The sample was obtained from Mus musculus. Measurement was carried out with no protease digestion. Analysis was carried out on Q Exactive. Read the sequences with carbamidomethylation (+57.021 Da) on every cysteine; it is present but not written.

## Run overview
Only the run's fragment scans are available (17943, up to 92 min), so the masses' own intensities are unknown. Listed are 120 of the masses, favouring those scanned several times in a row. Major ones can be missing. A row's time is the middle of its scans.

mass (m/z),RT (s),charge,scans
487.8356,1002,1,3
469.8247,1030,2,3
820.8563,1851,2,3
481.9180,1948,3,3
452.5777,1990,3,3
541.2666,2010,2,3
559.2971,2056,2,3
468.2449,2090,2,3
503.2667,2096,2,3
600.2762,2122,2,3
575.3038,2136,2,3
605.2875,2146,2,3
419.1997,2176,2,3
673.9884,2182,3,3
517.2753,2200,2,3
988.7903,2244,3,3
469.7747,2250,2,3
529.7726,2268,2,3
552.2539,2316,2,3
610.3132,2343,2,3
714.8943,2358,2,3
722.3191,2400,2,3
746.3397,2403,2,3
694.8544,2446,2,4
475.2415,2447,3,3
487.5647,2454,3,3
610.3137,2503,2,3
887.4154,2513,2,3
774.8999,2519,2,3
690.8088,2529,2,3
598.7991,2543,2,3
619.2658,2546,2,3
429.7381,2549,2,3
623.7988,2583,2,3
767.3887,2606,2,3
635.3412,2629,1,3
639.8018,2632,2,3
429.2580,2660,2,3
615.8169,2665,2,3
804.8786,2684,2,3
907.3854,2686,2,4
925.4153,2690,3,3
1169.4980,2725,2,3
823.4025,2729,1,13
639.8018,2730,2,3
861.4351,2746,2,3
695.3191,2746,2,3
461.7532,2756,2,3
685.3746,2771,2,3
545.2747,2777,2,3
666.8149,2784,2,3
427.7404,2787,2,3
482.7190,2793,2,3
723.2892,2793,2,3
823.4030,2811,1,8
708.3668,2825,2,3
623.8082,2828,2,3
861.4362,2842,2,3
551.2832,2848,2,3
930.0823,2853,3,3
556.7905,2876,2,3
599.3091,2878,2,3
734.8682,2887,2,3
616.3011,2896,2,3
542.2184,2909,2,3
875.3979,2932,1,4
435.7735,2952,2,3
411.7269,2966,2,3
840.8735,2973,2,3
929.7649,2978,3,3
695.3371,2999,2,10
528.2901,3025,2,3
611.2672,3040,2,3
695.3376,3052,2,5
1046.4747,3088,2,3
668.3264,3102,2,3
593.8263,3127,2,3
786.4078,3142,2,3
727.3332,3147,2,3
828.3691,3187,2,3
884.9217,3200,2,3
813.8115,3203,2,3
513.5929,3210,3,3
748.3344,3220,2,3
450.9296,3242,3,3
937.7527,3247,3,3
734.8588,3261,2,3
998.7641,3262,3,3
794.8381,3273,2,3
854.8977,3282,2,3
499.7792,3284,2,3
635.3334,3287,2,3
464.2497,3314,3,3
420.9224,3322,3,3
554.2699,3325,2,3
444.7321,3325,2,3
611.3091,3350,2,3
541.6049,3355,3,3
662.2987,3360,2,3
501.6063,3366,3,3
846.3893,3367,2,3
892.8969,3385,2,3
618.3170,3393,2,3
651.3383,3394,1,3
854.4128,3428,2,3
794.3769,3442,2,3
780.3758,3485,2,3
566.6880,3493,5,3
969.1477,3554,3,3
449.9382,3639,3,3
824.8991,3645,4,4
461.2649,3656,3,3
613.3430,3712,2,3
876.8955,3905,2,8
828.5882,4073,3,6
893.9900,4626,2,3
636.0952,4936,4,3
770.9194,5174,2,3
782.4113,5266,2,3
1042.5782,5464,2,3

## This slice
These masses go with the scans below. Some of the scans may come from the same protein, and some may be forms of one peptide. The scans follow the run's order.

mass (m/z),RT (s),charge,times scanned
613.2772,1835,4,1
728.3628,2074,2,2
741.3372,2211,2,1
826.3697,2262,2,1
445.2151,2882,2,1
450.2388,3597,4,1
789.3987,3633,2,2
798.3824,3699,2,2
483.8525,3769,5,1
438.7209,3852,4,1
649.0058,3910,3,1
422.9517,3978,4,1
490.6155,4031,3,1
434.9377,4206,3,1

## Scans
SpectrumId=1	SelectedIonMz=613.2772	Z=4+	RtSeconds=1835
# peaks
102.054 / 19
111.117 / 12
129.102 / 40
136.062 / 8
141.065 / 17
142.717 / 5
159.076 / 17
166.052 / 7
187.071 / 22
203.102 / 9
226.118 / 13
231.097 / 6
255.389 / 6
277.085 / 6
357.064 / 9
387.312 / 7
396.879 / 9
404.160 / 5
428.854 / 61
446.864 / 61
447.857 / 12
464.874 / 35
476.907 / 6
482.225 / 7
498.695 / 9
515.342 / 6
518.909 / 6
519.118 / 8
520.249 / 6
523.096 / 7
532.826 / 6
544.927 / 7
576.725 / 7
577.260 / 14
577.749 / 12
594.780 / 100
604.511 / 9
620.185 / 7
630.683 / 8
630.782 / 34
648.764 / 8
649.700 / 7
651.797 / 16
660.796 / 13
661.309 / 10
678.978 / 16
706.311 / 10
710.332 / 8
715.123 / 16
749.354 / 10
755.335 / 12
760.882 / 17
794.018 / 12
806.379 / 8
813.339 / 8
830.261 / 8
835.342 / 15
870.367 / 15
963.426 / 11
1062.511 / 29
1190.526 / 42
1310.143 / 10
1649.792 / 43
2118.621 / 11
What each peak is: 166.052 y1+ +M[+15.9949], 520.249 y4+ +PKE, 577.260 y5+ +G, 706.311 y6+ +E, 835.342 y7+ +E, 963.426 y8+ +K, 482.225 y8++, 1062.511 y9+ +V, 660.796 y11++ +EE, 710.332 y12++ +V, 755.335 y19+++, 187.071 b2+ +AD, 231.097 y2-CH4SO+, 277.085 y2-H2O+, 651.797 y11-H2O++, 159.076 a2+, 102.054 E immonium
First choice: ADTENKENEVEEVKEEGPKEM[+15.9949] [99%]

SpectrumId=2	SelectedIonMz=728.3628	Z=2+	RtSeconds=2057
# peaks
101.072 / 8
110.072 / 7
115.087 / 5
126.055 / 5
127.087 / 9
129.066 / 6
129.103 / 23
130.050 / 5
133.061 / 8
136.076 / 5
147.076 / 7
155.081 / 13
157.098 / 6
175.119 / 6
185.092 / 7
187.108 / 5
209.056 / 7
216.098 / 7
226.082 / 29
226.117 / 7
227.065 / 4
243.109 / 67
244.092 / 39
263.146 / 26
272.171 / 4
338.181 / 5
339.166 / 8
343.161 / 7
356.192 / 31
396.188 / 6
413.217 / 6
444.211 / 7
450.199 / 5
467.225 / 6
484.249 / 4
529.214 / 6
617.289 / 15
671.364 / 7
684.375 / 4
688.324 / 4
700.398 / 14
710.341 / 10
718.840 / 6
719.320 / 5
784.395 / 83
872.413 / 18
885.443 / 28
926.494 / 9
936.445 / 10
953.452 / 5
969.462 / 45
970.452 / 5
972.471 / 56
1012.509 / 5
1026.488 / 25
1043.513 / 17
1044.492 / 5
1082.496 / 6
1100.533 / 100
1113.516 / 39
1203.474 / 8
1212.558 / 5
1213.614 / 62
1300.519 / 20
What each peak is: 444.211 y4+, 784.395 y7+ +PSR, 885.443 y8+ +T, 972.471 y9+ +S, 1043.513 y10+ +A, 1100.533 y11+ +G, 1213.614 y12+ +L, 243.109 b2+ +NQ, 356.192 b3+ +L, 413.217 b4+ +G, 484.249 b5+ +A, 1012.509 b10+, 130.050 y1-H2O+, 1026.488 y10-NH3+, 226.082 b2-NH3+, 338.181 b3-H2O+, 339.166 b3-NH3+, 396.188 b4-NH3+, 467.225 b5-NH3+, 129.066 internal GA, 157.098 internal PS-CO, 185.092 internal PS, 216.098 internal GAS, 226.117 internal PQ, 101.072 Q immonium
First choice: NQLGASTPSRPQAE [99%]

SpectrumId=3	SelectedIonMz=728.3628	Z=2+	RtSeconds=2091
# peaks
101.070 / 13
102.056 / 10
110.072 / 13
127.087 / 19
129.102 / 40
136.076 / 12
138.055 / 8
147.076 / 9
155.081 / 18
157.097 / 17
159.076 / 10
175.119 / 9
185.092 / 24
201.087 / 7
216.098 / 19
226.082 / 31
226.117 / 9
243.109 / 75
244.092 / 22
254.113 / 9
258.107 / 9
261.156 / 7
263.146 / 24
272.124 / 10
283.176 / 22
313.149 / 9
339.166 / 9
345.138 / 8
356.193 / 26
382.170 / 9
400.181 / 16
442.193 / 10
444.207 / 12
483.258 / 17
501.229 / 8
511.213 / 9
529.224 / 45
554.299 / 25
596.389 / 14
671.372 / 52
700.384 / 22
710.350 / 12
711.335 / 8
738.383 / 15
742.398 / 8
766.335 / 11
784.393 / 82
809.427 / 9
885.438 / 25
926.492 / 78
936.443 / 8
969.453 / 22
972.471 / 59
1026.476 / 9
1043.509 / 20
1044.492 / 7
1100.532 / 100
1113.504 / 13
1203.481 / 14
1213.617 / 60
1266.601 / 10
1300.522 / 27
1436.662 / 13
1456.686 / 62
The same precursor as scan 2. Shared peaks include that scan's b3+, y4+, y7+, y8+, y9+, y10+, y11+ and y12+.
What each peak is: 444.207 y4+, 784.393 y7+ +PSR, 885.438 y8+ +T, 972.471 y9+ +S, 1043.509 y10+ +A, 1100.532 y11+ +G, 1213.617 y12+ +L, 243.109 b2+ +NQ, 356.193 b3+ +L, 201.087 y2-H2O+, 1026.476 y10-NH3+, 226.082 b2-NH3+, 339.166 b3-NH3+, 216.098 internal GAS, 101.070 Q immonium, 102.056 E immonium
First choice: NQLGASTPSRPQAE [99%]

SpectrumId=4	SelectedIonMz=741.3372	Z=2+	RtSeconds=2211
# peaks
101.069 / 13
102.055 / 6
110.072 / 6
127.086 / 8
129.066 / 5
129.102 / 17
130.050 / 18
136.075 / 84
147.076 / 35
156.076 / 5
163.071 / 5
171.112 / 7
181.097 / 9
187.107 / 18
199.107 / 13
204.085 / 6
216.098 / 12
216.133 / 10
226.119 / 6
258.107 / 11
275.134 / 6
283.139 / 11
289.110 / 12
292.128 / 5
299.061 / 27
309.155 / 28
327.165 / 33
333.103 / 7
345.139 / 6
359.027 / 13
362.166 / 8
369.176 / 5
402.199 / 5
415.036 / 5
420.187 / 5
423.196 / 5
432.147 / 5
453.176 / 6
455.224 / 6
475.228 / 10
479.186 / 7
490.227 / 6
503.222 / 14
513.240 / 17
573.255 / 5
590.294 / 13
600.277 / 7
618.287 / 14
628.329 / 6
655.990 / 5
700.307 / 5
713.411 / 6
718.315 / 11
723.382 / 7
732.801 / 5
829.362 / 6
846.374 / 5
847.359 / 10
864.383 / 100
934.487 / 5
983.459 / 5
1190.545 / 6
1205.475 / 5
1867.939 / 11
What each peak is: 147.076 y1+ +Q, 275.134 y2+ +Q, 362.166 y3+ +S, 864.383 y8+, 1190.545 y11+ +PTQ, 129.066 b2+ +GA, 292.128 b3+ +Y, 490.227 b5+ +PT, 618.287 b6+ +Q, 130.050 y1-NH3+, 258.107 y2-NH3+, 345.139 y3-NH3+, 846.374 y8-H2O+, 847.359 y8-NH3+, 600.277 b6-H2O+, 101.069 a2+, 590.294 a6+, 171.112 internal PT-CO, 181.097 internal PT-H2O, 199.107 internal PT, 216.098 internal SQ, 226.119 internal QP, 283.139 internal QPG, 309.155 internal PTQ-H2O, 327.165 internal PTQ, 503.222 internal PGQGY, 136.075 Y immonium
First choice: GAYPTQPGQGYSQQ [99%]

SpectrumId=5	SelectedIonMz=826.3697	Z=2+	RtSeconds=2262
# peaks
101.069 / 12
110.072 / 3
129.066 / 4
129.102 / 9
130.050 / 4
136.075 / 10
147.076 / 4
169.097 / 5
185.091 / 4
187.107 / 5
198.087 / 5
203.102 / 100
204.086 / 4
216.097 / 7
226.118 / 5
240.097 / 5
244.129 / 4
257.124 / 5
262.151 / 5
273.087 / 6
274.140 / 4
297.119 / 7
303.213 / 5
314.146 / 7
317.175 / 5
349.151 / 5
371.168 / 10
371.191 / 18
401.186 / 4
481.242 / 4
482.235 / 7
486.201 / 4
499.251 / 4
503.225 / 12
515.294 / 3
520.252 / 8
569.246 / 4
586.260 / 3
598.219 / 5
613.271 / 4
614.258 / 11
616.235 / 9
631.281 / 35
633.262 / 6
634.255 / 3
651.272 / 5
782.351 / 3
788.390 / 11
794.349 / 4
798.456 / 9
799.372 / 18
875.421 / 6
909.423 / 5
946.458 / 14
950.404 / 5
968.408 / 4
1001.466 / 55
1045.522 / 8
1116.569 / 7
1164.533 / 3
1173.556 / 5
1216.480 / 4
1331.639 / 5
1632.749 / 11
What each peak is: 203.102 y2+ +PS, 274.140 y3+ +A, 371.191 y4+ +P, 499.251 y5+ +Q, 1001.466 y10+, 1164.533 y11+ +Y, 314.146 b3+ +GQQ, 651.272 b6+ +SSY, 968.408 b9+ +PGY, 185.091 y2-H2O+, 481.242 y5-H2O+, 297.119 b3-NH3+, 633.262 b6-H2O+, 950.404 b9-H2O+, 169.097 internal PA, 198.087 internal QS-H2O, 216.097 internal QS, 226.118 internal QP, 257.124 internal QQ, 349.151 internal YGQ, 503.225 internal PGYGQ, 631.281 internal PGYGQQ, 101.069 Q immonium, 136.075 Y immonium
First choice: GQQSSYPGYGQQPAPS [99%]

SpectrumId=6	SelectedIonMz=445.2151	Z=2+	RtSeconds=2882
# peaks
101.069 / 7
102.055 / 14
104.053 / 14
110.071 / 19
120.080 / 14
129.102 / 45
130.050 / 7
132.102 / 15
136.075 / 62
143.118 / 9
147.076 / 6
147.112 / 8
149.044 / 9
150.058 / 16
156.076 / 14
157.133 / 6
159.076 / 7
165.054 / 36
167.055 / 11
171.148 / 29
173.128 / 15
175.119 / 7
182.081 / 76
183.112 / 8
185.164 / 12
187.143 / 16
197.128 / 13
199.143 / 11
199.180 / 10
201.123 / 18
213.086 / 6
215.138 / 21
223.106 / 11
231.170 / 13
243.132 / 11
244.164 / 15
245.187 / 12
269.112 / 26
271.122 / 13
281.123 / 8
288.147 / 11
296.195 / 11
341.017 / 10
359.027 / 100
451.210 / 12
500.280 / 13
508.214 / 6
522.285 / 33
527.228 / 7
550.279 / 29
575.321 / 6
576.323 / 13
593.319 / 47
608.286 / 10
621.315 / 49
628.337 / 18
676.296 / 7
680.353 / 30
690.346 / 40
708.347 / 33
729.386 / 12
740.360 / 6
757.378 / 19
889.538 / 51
What each peak is: no ion series assigned
First choice: not identified

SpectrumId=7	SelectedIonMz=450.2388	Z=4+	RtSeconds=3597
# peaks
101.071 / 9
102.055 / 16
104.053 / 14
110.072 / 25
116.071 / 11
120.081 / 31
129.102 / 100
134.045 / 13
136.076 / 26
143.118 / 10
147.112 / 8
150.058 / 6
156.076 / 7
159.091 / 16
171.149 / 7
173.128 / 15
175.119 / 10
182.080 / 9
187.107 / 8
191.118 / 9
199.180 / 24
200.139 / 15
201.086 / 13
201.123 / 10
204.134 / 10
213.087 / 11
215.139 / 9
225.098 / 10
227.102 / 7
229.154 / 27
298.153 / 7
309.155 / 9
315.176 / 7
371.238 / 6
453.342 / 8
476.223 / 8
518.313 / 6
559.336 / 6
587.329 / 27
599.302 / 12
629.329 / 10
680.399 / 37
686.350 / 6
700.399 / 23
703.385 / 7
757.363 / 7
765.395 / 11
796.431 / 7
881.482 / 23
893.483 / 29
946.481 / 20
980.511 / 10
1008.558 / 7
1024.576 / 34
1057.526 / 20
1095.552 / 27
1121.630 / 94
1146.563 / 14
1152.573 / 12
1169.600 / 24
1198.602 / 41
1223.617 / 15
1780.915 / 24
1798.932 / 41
What each peak is: 204.134 y2+ +KG, 518.313 y4+ +WK, 703.385 y6+ +GQ, 946.481 y9+ +GAD, 980.511 b9+, 1095.552 b10+ +D, 1152.573 b11+ +G, 187.107 y2-NH3+, 629.329 y5-NH3+, 315.176 y5-NH3++, 686.350 y6-NH3+, 200.139 a2+, 101.071 Q immonium, 102.055 E immonium, 159.091 W immonium
First choice: NIRKPNEGADGQWKKG [90%]

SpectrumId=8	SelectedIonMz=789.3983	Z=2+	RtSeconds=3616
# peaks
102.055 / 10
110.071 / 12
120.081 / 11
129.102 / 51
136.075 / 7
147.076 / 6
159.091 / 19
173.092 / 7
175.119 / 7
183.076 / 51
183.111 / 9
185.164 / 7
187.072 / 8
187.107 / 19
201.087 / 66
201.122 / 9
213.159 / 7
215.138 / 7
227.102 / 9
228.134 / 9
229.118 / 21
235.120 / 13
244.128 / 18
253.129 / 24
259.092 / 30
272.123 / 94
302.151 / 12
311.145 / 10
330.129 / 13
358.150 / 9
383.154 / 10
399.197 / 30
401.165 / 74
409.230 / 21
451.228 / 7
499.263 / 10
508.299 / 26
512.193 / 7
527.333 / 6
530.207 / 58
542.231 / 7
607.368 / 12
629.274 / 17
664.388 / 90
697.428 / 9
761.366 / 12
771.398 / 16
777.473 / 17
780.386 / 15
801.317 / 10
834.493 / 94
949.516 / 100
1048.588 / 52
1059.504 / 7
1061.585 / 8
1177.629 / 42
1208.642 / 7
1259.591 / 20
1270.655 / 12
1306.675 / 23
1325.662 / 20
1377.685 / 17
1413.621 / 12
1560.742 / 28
What each peak is: 253.129 y2+ +PH, 409.230 y3+ +R, 508.299 y4+ +V, 607.368 y5+ +V, 664.388 y6+ +G, 777.473 y7+ +L, 834.493 y8+ +G, 949.516 y9+ +D, 1048.588 y10+ +V, 1177.629 y11+ +E, 1306.675 y12+ +E, 201.087 b2+ +[+42.0106]-SA, 272.123 b3+ +A, 401.165 b4+ +E, 530.207 b5+ +E, 629.274 b6+ +V, 801.317 b8+ +DG, 1325.662 b13+, 235.120 y2-H2O+, 183.076 b2-H2O+, 383.154 b4-H2O+, 512.193 b5-H2O+, 102.055 a1+, 173.092 a2+, 244.128 a3+, 780.386 precursor-H2O++, 201.122 internal EV-CO, 228.134 internal GLG, 229.118 internal EV, 259.092 internal EE, 330.129 internal AEE, 110.071 H immonium
First choice: [+42.0106]-SAAEEVDGLGVVRPH [99%]

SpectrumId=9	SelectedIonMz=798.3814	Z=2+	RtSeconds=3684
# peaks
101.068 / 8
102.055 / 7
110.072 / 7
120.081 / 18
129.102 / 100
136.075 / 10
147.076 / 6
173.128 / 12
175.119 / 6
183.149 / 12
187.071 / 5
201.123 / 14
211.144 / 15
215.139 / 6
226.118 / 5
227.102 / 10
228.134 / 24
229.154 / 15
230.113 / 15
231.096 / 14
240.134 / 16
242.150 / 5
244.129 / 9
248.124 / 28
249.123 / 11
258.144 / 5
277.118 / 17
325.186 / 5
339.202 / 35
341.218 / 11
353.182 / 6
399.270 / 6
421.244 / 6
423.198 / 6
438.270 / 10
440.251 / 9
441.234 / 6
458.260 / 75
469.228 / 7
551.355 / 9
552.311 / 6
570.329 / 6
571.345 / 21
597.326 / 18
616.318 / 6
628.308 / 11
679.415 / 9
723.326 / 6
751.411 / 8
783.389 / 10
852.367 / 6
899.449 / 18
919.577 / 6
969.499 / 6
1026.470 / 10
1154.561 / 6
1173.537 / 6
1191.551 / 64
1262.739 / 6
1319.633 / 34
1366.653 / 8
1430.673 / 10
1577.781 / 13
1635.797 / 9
What each peak is: 723.326 y7+, 852.367 y8+ +E, 1191.551 y11+ +PLE, 1319.633 y12+ +K, 277.118 b2+ +FE, 1430.673 b13+, 1173.537 y11-H2O+, 597.326 b5-H2O+, 249.123 a2+, 102.055 E immonium, 120.081 F immonium
First choice: FEKPLEEKGEGGEF [90%]

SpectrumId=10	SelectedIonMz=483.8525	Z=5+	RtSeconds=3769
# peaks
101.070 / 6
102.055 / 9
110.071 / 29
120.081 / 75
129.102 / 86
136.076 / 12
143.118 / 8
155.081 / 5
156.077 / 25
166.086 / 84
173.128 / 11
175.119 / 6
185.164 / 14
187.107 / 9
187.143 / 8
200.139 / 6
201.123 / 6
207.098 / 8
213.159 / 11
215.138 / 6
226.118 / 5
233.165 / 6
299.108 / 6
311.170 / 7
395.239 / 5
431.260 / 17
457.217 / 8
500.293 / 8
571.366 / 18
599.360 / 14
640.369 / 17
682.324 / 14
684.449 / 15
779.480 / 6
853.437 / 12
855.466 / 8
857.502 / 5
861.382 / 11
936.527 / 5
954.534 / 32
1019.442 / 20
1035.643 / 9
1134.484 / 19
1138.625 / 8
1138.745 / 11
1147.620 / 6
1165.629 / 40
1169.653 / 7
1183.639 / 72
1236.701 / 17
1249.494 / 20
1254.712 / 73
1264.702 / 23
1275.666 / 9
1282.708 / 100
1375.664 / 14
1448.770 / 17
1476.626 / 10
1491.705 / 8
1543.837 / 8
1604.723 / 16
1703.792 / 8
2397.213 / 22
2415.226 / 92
What each peak is: 156.077 y1+ +H, 861.382 y7+, 1019.442 y9+ +GT, 1134.484 y10+ +D, 1249.494 y11+ +D, 1476.626 y13+ +NI, 1604.723 y14+ +K, 1703.792 y15+ +V, 500.293 b5+, 599.360 b6+ +V, 1035.643 b10-H2O+, 571.366 a6+, 2415.226 precursor+, 110.071 H immonium, 136.076 Y immonium
First choice: SGRKAVIVKNIDDGTSDRPYSH [90%]

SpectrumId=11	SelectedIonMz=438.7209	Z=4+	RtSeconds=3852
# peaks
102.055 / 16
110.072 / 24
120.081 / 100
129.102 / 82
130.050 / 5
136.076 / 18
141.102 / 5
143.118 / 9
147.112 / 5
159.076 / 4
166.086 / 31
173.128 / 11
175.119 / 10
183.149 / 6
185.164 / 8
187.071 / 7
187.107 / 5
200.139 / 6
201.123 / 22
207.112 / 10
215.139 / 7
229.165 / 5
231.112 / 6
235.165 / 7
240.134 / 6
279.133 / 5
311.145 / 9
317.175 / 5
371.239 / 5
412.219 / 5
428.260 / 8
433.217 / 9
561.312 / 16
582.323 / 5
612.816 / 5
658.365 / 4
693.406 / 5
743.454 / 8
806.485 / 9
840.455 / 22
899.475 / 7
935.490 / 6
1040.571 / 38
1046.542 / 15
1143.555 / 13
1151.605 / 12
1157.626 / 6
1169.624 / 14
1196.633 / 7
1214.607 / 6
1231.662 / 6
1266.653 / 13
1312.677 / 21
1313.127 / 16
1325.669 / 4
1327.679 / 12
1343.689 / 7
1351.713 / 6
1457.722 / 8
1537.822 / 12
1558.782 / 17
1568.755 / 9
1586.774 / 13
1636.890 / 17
What each peak is: 166.086 y1+ +F, 433.217 b3+ +RFE, 561.312 b4+ +K, 658.365 b5+ +P, 1157.626 b9+, 1343.689 b11+ +GE, 1457.722 b13+ +GG, 1586.774 b14+ +E, 1196.633 b10-H2O+, 1325.669 b11-H2O+, 1568.755 b14-H2O+, 1558.782 a14+, 102.055 E immonium, 120.081 F immonium
First choice: RFEKPLEEKGEGGEF [99%]

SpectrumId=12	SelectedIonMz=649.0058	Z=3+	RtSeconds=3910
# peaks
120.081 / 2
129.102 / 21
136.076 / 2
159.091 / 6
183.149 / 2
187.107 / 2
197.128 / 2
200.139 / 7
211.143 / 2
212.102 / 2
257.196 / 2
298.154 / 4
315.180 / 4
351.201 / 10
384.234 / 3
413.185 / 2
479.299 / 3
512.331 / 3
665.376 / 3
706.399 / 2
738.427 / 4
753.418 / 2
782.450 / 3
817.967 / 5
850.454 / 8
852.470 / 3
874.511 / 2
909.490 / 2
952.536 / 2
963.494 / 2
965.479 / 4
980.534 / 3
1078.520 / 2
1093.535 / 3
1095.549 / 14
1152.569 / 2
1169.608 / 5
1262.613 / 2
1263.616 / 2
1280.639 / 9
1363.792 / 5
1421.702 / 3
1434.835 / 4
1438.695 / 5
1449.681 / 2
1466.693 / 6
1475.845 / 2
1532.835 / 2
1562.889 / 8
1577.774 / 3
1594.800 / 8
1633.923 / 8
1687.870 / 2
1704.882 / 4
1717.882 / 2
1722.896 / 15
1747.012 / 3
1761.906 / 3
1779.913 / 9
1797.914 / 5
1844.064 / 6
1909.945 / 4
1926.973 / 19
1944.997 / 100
Relative to scan 7, this peptide measures about 147.07 Da heavier. The peaks in common include that scan's b9+, b10+ and b11+. Shifted by that mass: that scan's y2+ to 351.201 (y3+ here), y4+ to 665.376 (y5+ here), y6+ to 850.454 (y7+ here), y9+ to 1093.535 (y10+ here).
What each peak is: 351.201 y3+ +KGF, 479.299 y4+ +K, 665.376 y5+ +W, 850.454 y7+ +GQ, 965.479 y8+ +D, 1093.535 y10+ +GA, 1717.882 y15+, 384.234 b3+ +NIR, 512.331 b4+ +K, 852.470 b7+ +PNE, 909.490 b8+ +G, 980.534 b9+ +A, 1095.549 b10+ +D, 1152.569 b11+ +G, 1280.639 b12+ +Q, 1466.693 b13+ +W, 1594.800 b14+ +K, 1722.896 b15+ +K, 1779.913 b16+ +G, 706.399 b6-NH3+, 963.494 b9-NH3+, 1078.520 b10-NH3+, 1262.613 b12-H2O+, 1263.616 b12-NH3+, 1449.681 b13-NH3+, 1577.774 b14-NH3+, 1704.882 b15-H2O+, 1761.906 b16-H2O+, 200.139 a2+, 1944.997 precursor+, 120.081 F immonium, 159.091 W immonium
First choice: NIRKPNEGADGQWKKGF [99%]

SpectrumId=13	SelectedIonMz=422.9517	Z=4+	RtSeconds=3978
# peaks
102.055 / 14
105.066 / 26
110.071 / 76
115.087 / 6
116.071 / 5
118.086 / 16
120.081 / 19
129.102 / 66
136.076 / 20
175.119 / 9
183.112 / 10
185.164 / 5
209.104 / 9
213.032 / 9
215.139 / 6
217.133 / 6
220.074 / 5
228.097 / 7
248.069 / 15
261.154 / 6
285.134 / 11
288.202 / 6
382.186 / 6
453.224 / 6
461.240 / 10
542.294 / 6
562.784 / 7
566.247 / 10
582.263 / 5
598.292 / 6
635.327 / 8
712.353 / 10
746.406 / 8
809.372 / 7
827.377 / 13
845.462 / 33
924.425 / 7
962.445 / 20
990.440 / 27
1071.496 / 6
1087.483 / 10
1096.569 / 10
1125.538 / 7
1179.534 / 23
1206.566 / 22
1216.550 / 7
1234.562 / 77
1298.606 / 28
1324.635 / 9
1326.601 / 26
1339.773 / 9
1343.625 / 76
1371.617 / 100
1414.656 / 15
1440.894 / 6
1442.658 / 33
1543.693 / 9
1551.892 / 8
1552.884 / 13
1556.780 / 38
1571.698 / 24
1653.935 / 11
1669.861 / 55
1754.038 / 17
What each peak is: 118.086 y1+ +V, 248.069 b2+ +SC, 712.353 b6+, 827.377 b7+ +D, 990.440 b8+ +Y, 1087.483 b9+ +P, 1234.562 b10+ +F, 1371.617 b11+ +H, 1442.658 b12+ +A, 1571.698 b13+ +E, 566.247 b5-H2O+, 809.372 b7-H2O+, 1216.550 b10-H2O+, 220.074 a2+, 962.445 a8+, 1206.566 a10+, 1343.625 a11+, 1414.656 a12+, 382.186 internal PFH, 453.224 internal PFHA, 582.263 internal PFHAE, 102.055 E immonium, 110.071 H immonium, 120.081 F immonium, 136.076 Y immonium
First choice: SCAKHKDYPFHAEV [99%]

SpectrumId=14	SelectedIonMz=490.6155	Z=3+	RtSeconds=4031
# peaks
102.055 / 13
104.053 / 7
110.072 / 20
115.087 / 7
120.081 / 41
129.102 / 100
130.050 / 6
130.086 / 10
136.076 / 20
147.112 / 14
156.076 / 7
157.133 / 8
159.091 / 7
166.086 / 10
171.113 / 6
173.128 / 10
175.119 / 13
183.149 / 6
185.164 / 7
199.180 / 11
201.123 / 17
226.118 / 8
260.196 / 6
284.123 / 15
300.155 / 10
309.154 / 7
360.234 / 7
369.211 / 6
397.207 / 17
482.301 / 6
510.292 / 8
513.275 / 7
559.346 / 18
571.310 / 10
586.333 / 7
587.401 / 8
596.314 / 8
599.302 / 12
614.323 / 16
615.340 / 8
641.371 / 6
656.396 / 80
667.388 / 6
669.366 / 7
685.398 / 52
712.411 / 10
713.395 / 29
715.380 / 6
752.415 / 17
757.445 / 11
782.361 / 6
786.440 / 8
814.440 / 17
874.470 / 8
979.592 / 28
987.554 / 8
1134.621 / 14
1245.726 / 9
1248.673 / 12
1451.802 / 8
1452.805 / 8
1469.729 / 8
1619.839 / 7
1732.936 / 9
What each peak is: 147.112 y1+ +K, 260.196 y2+ +L, 559.346 y5+ +GEL, 656.396 y6+ +P, 757.445 y7+ +T, 513.275 b5+, 614.323 b6+ +T, 713.395 b7+ +V, 814.440 b8+ +T, 129.102 y1-H2O+, 130.086 y1-NH3+, 596.314 b6-H2O+, 586.333 a6+, 685.398 a7+, 786.440 a8+, 284.123 internal PGE, 300.155 internal GEL, 397.207 internal PGEL, 510.292 internal PGELL, 102.055 E immonium
First choice: AGLRDTVTPGELLK [99%]

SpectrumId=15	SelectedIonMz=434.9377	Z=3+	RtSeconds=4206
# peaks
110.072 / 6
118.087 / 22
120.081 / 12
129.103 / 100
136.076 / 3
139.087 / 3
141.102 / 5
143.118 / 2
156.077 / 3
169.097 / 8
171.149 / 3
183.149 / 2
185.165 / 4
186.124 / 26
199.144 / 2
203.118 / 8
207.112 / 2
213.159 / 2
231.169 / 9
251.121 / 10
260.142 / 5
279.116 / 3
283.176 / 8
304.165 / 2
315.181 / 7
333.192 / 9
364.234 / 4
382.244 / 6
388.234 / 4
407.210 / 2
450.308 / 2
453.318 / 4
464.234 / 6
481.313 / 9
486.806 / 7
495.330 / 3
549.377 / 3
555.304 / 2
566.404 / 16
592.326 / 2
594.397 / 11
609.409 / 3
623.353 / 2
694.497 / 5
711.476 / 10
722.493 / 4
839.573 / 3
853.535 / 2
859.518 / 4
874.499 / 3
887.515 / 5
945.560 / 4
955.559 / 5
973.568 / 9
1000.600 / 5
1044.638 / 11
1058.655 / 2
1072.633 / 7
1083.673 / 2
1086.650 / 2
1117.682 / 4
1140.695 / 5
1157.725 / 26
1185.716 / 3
What each peak is: 118.087 y1+ +V, 231.169 y2+ +L, 711.476 y7+, 839.573 y8+ +K, 1117.682 y10+ +FM, 186.124 b2+ +GK, 333.192 b3+ +F, 464.234 b4+ +M, 592.326 b5+ +K, 874.499 b8+ +PGK, 973.568 b9+ +V, 1072.633 b10+ +V, 1185.716 b11+ +L, 213.159 y2-H2O+, 169.097 b2-NH3+, 315.181 b3-H2O+, 955.559 b9-H2O+, 1044.638 a10+, 1157.725 a11+, 283.176 internal KPG, 382.244 internal PGKV, 407.210 internal KFM, 481.313 internal PGKVV, 594.397 internal PGKVVL, 120.081 F immonium
First choice: GKFMKPGKVVLV [99%]

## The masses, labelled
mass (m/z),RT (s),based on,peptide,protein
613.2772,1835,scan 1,ADTENKENEVEEVKEEGPKEM[+15.9949],Serbp1
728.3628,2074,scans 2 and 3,NQLGASTPSRPQAE,Eppk1
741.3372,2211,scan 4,GAYPTQPGQGYSQQ,Fus
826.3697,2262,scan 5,GQQSSYPGYGQQPAPS,Fus
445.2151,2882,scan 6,no label,-
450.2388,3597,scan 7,NIRKPNEGADGQWKKG,Serbp1
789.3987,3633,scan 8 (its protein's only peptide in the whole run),[+42.0106]-SAAEEVDGLGVVRPH,Iqgap1 (rests on one peptide)
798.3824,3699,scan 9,FEKPLEEKGEGGEF,Serbp1
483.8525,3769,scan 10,SGRKAVIVKNIDDGTSDRPYSH,Rpl27
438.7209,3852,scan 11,RFEKPLEEKGEGGEF,Serbp1
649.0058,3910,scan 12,NIRKPNEGADGQWKKGF,Serbp1
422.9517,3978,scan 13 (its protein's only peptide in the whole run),SCAKHKDYPFHAEV,Akr1b1 (rests on one peptide)
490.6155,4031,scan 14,AGLRDTVTPGELLK,Eppk1
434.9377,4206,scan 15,GKFMKPGKVVLV,Rpl27

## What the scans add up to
- Scans 1, 7, 9, 11 and 12: 5 peptides of SERPINE1 mRNA-binding protein 1 (Serbp1, Q9CY58). These scans cover residues 137-151, 267-287 and 306-322 of its 407 residues.
- Scans 2, 3 and 14: 2 peptides of Epiplakin (Eppk1, Q8R0W0). These scans cover residues 27-40 and 569-582 of its 6548 residues.
- Scans 4 and 5: 2 peptides of RNA-binding protein FUS (Fus, P56959). These scans cover residues 15-28 and 93-108 of its 518 residues.
- Scans 10 and 15: 2 peptides of Large ribosomal subunit protein eL27 (Rpl27, P61358). These scans cover residues 2-13 and 19-40 of its 136 residues.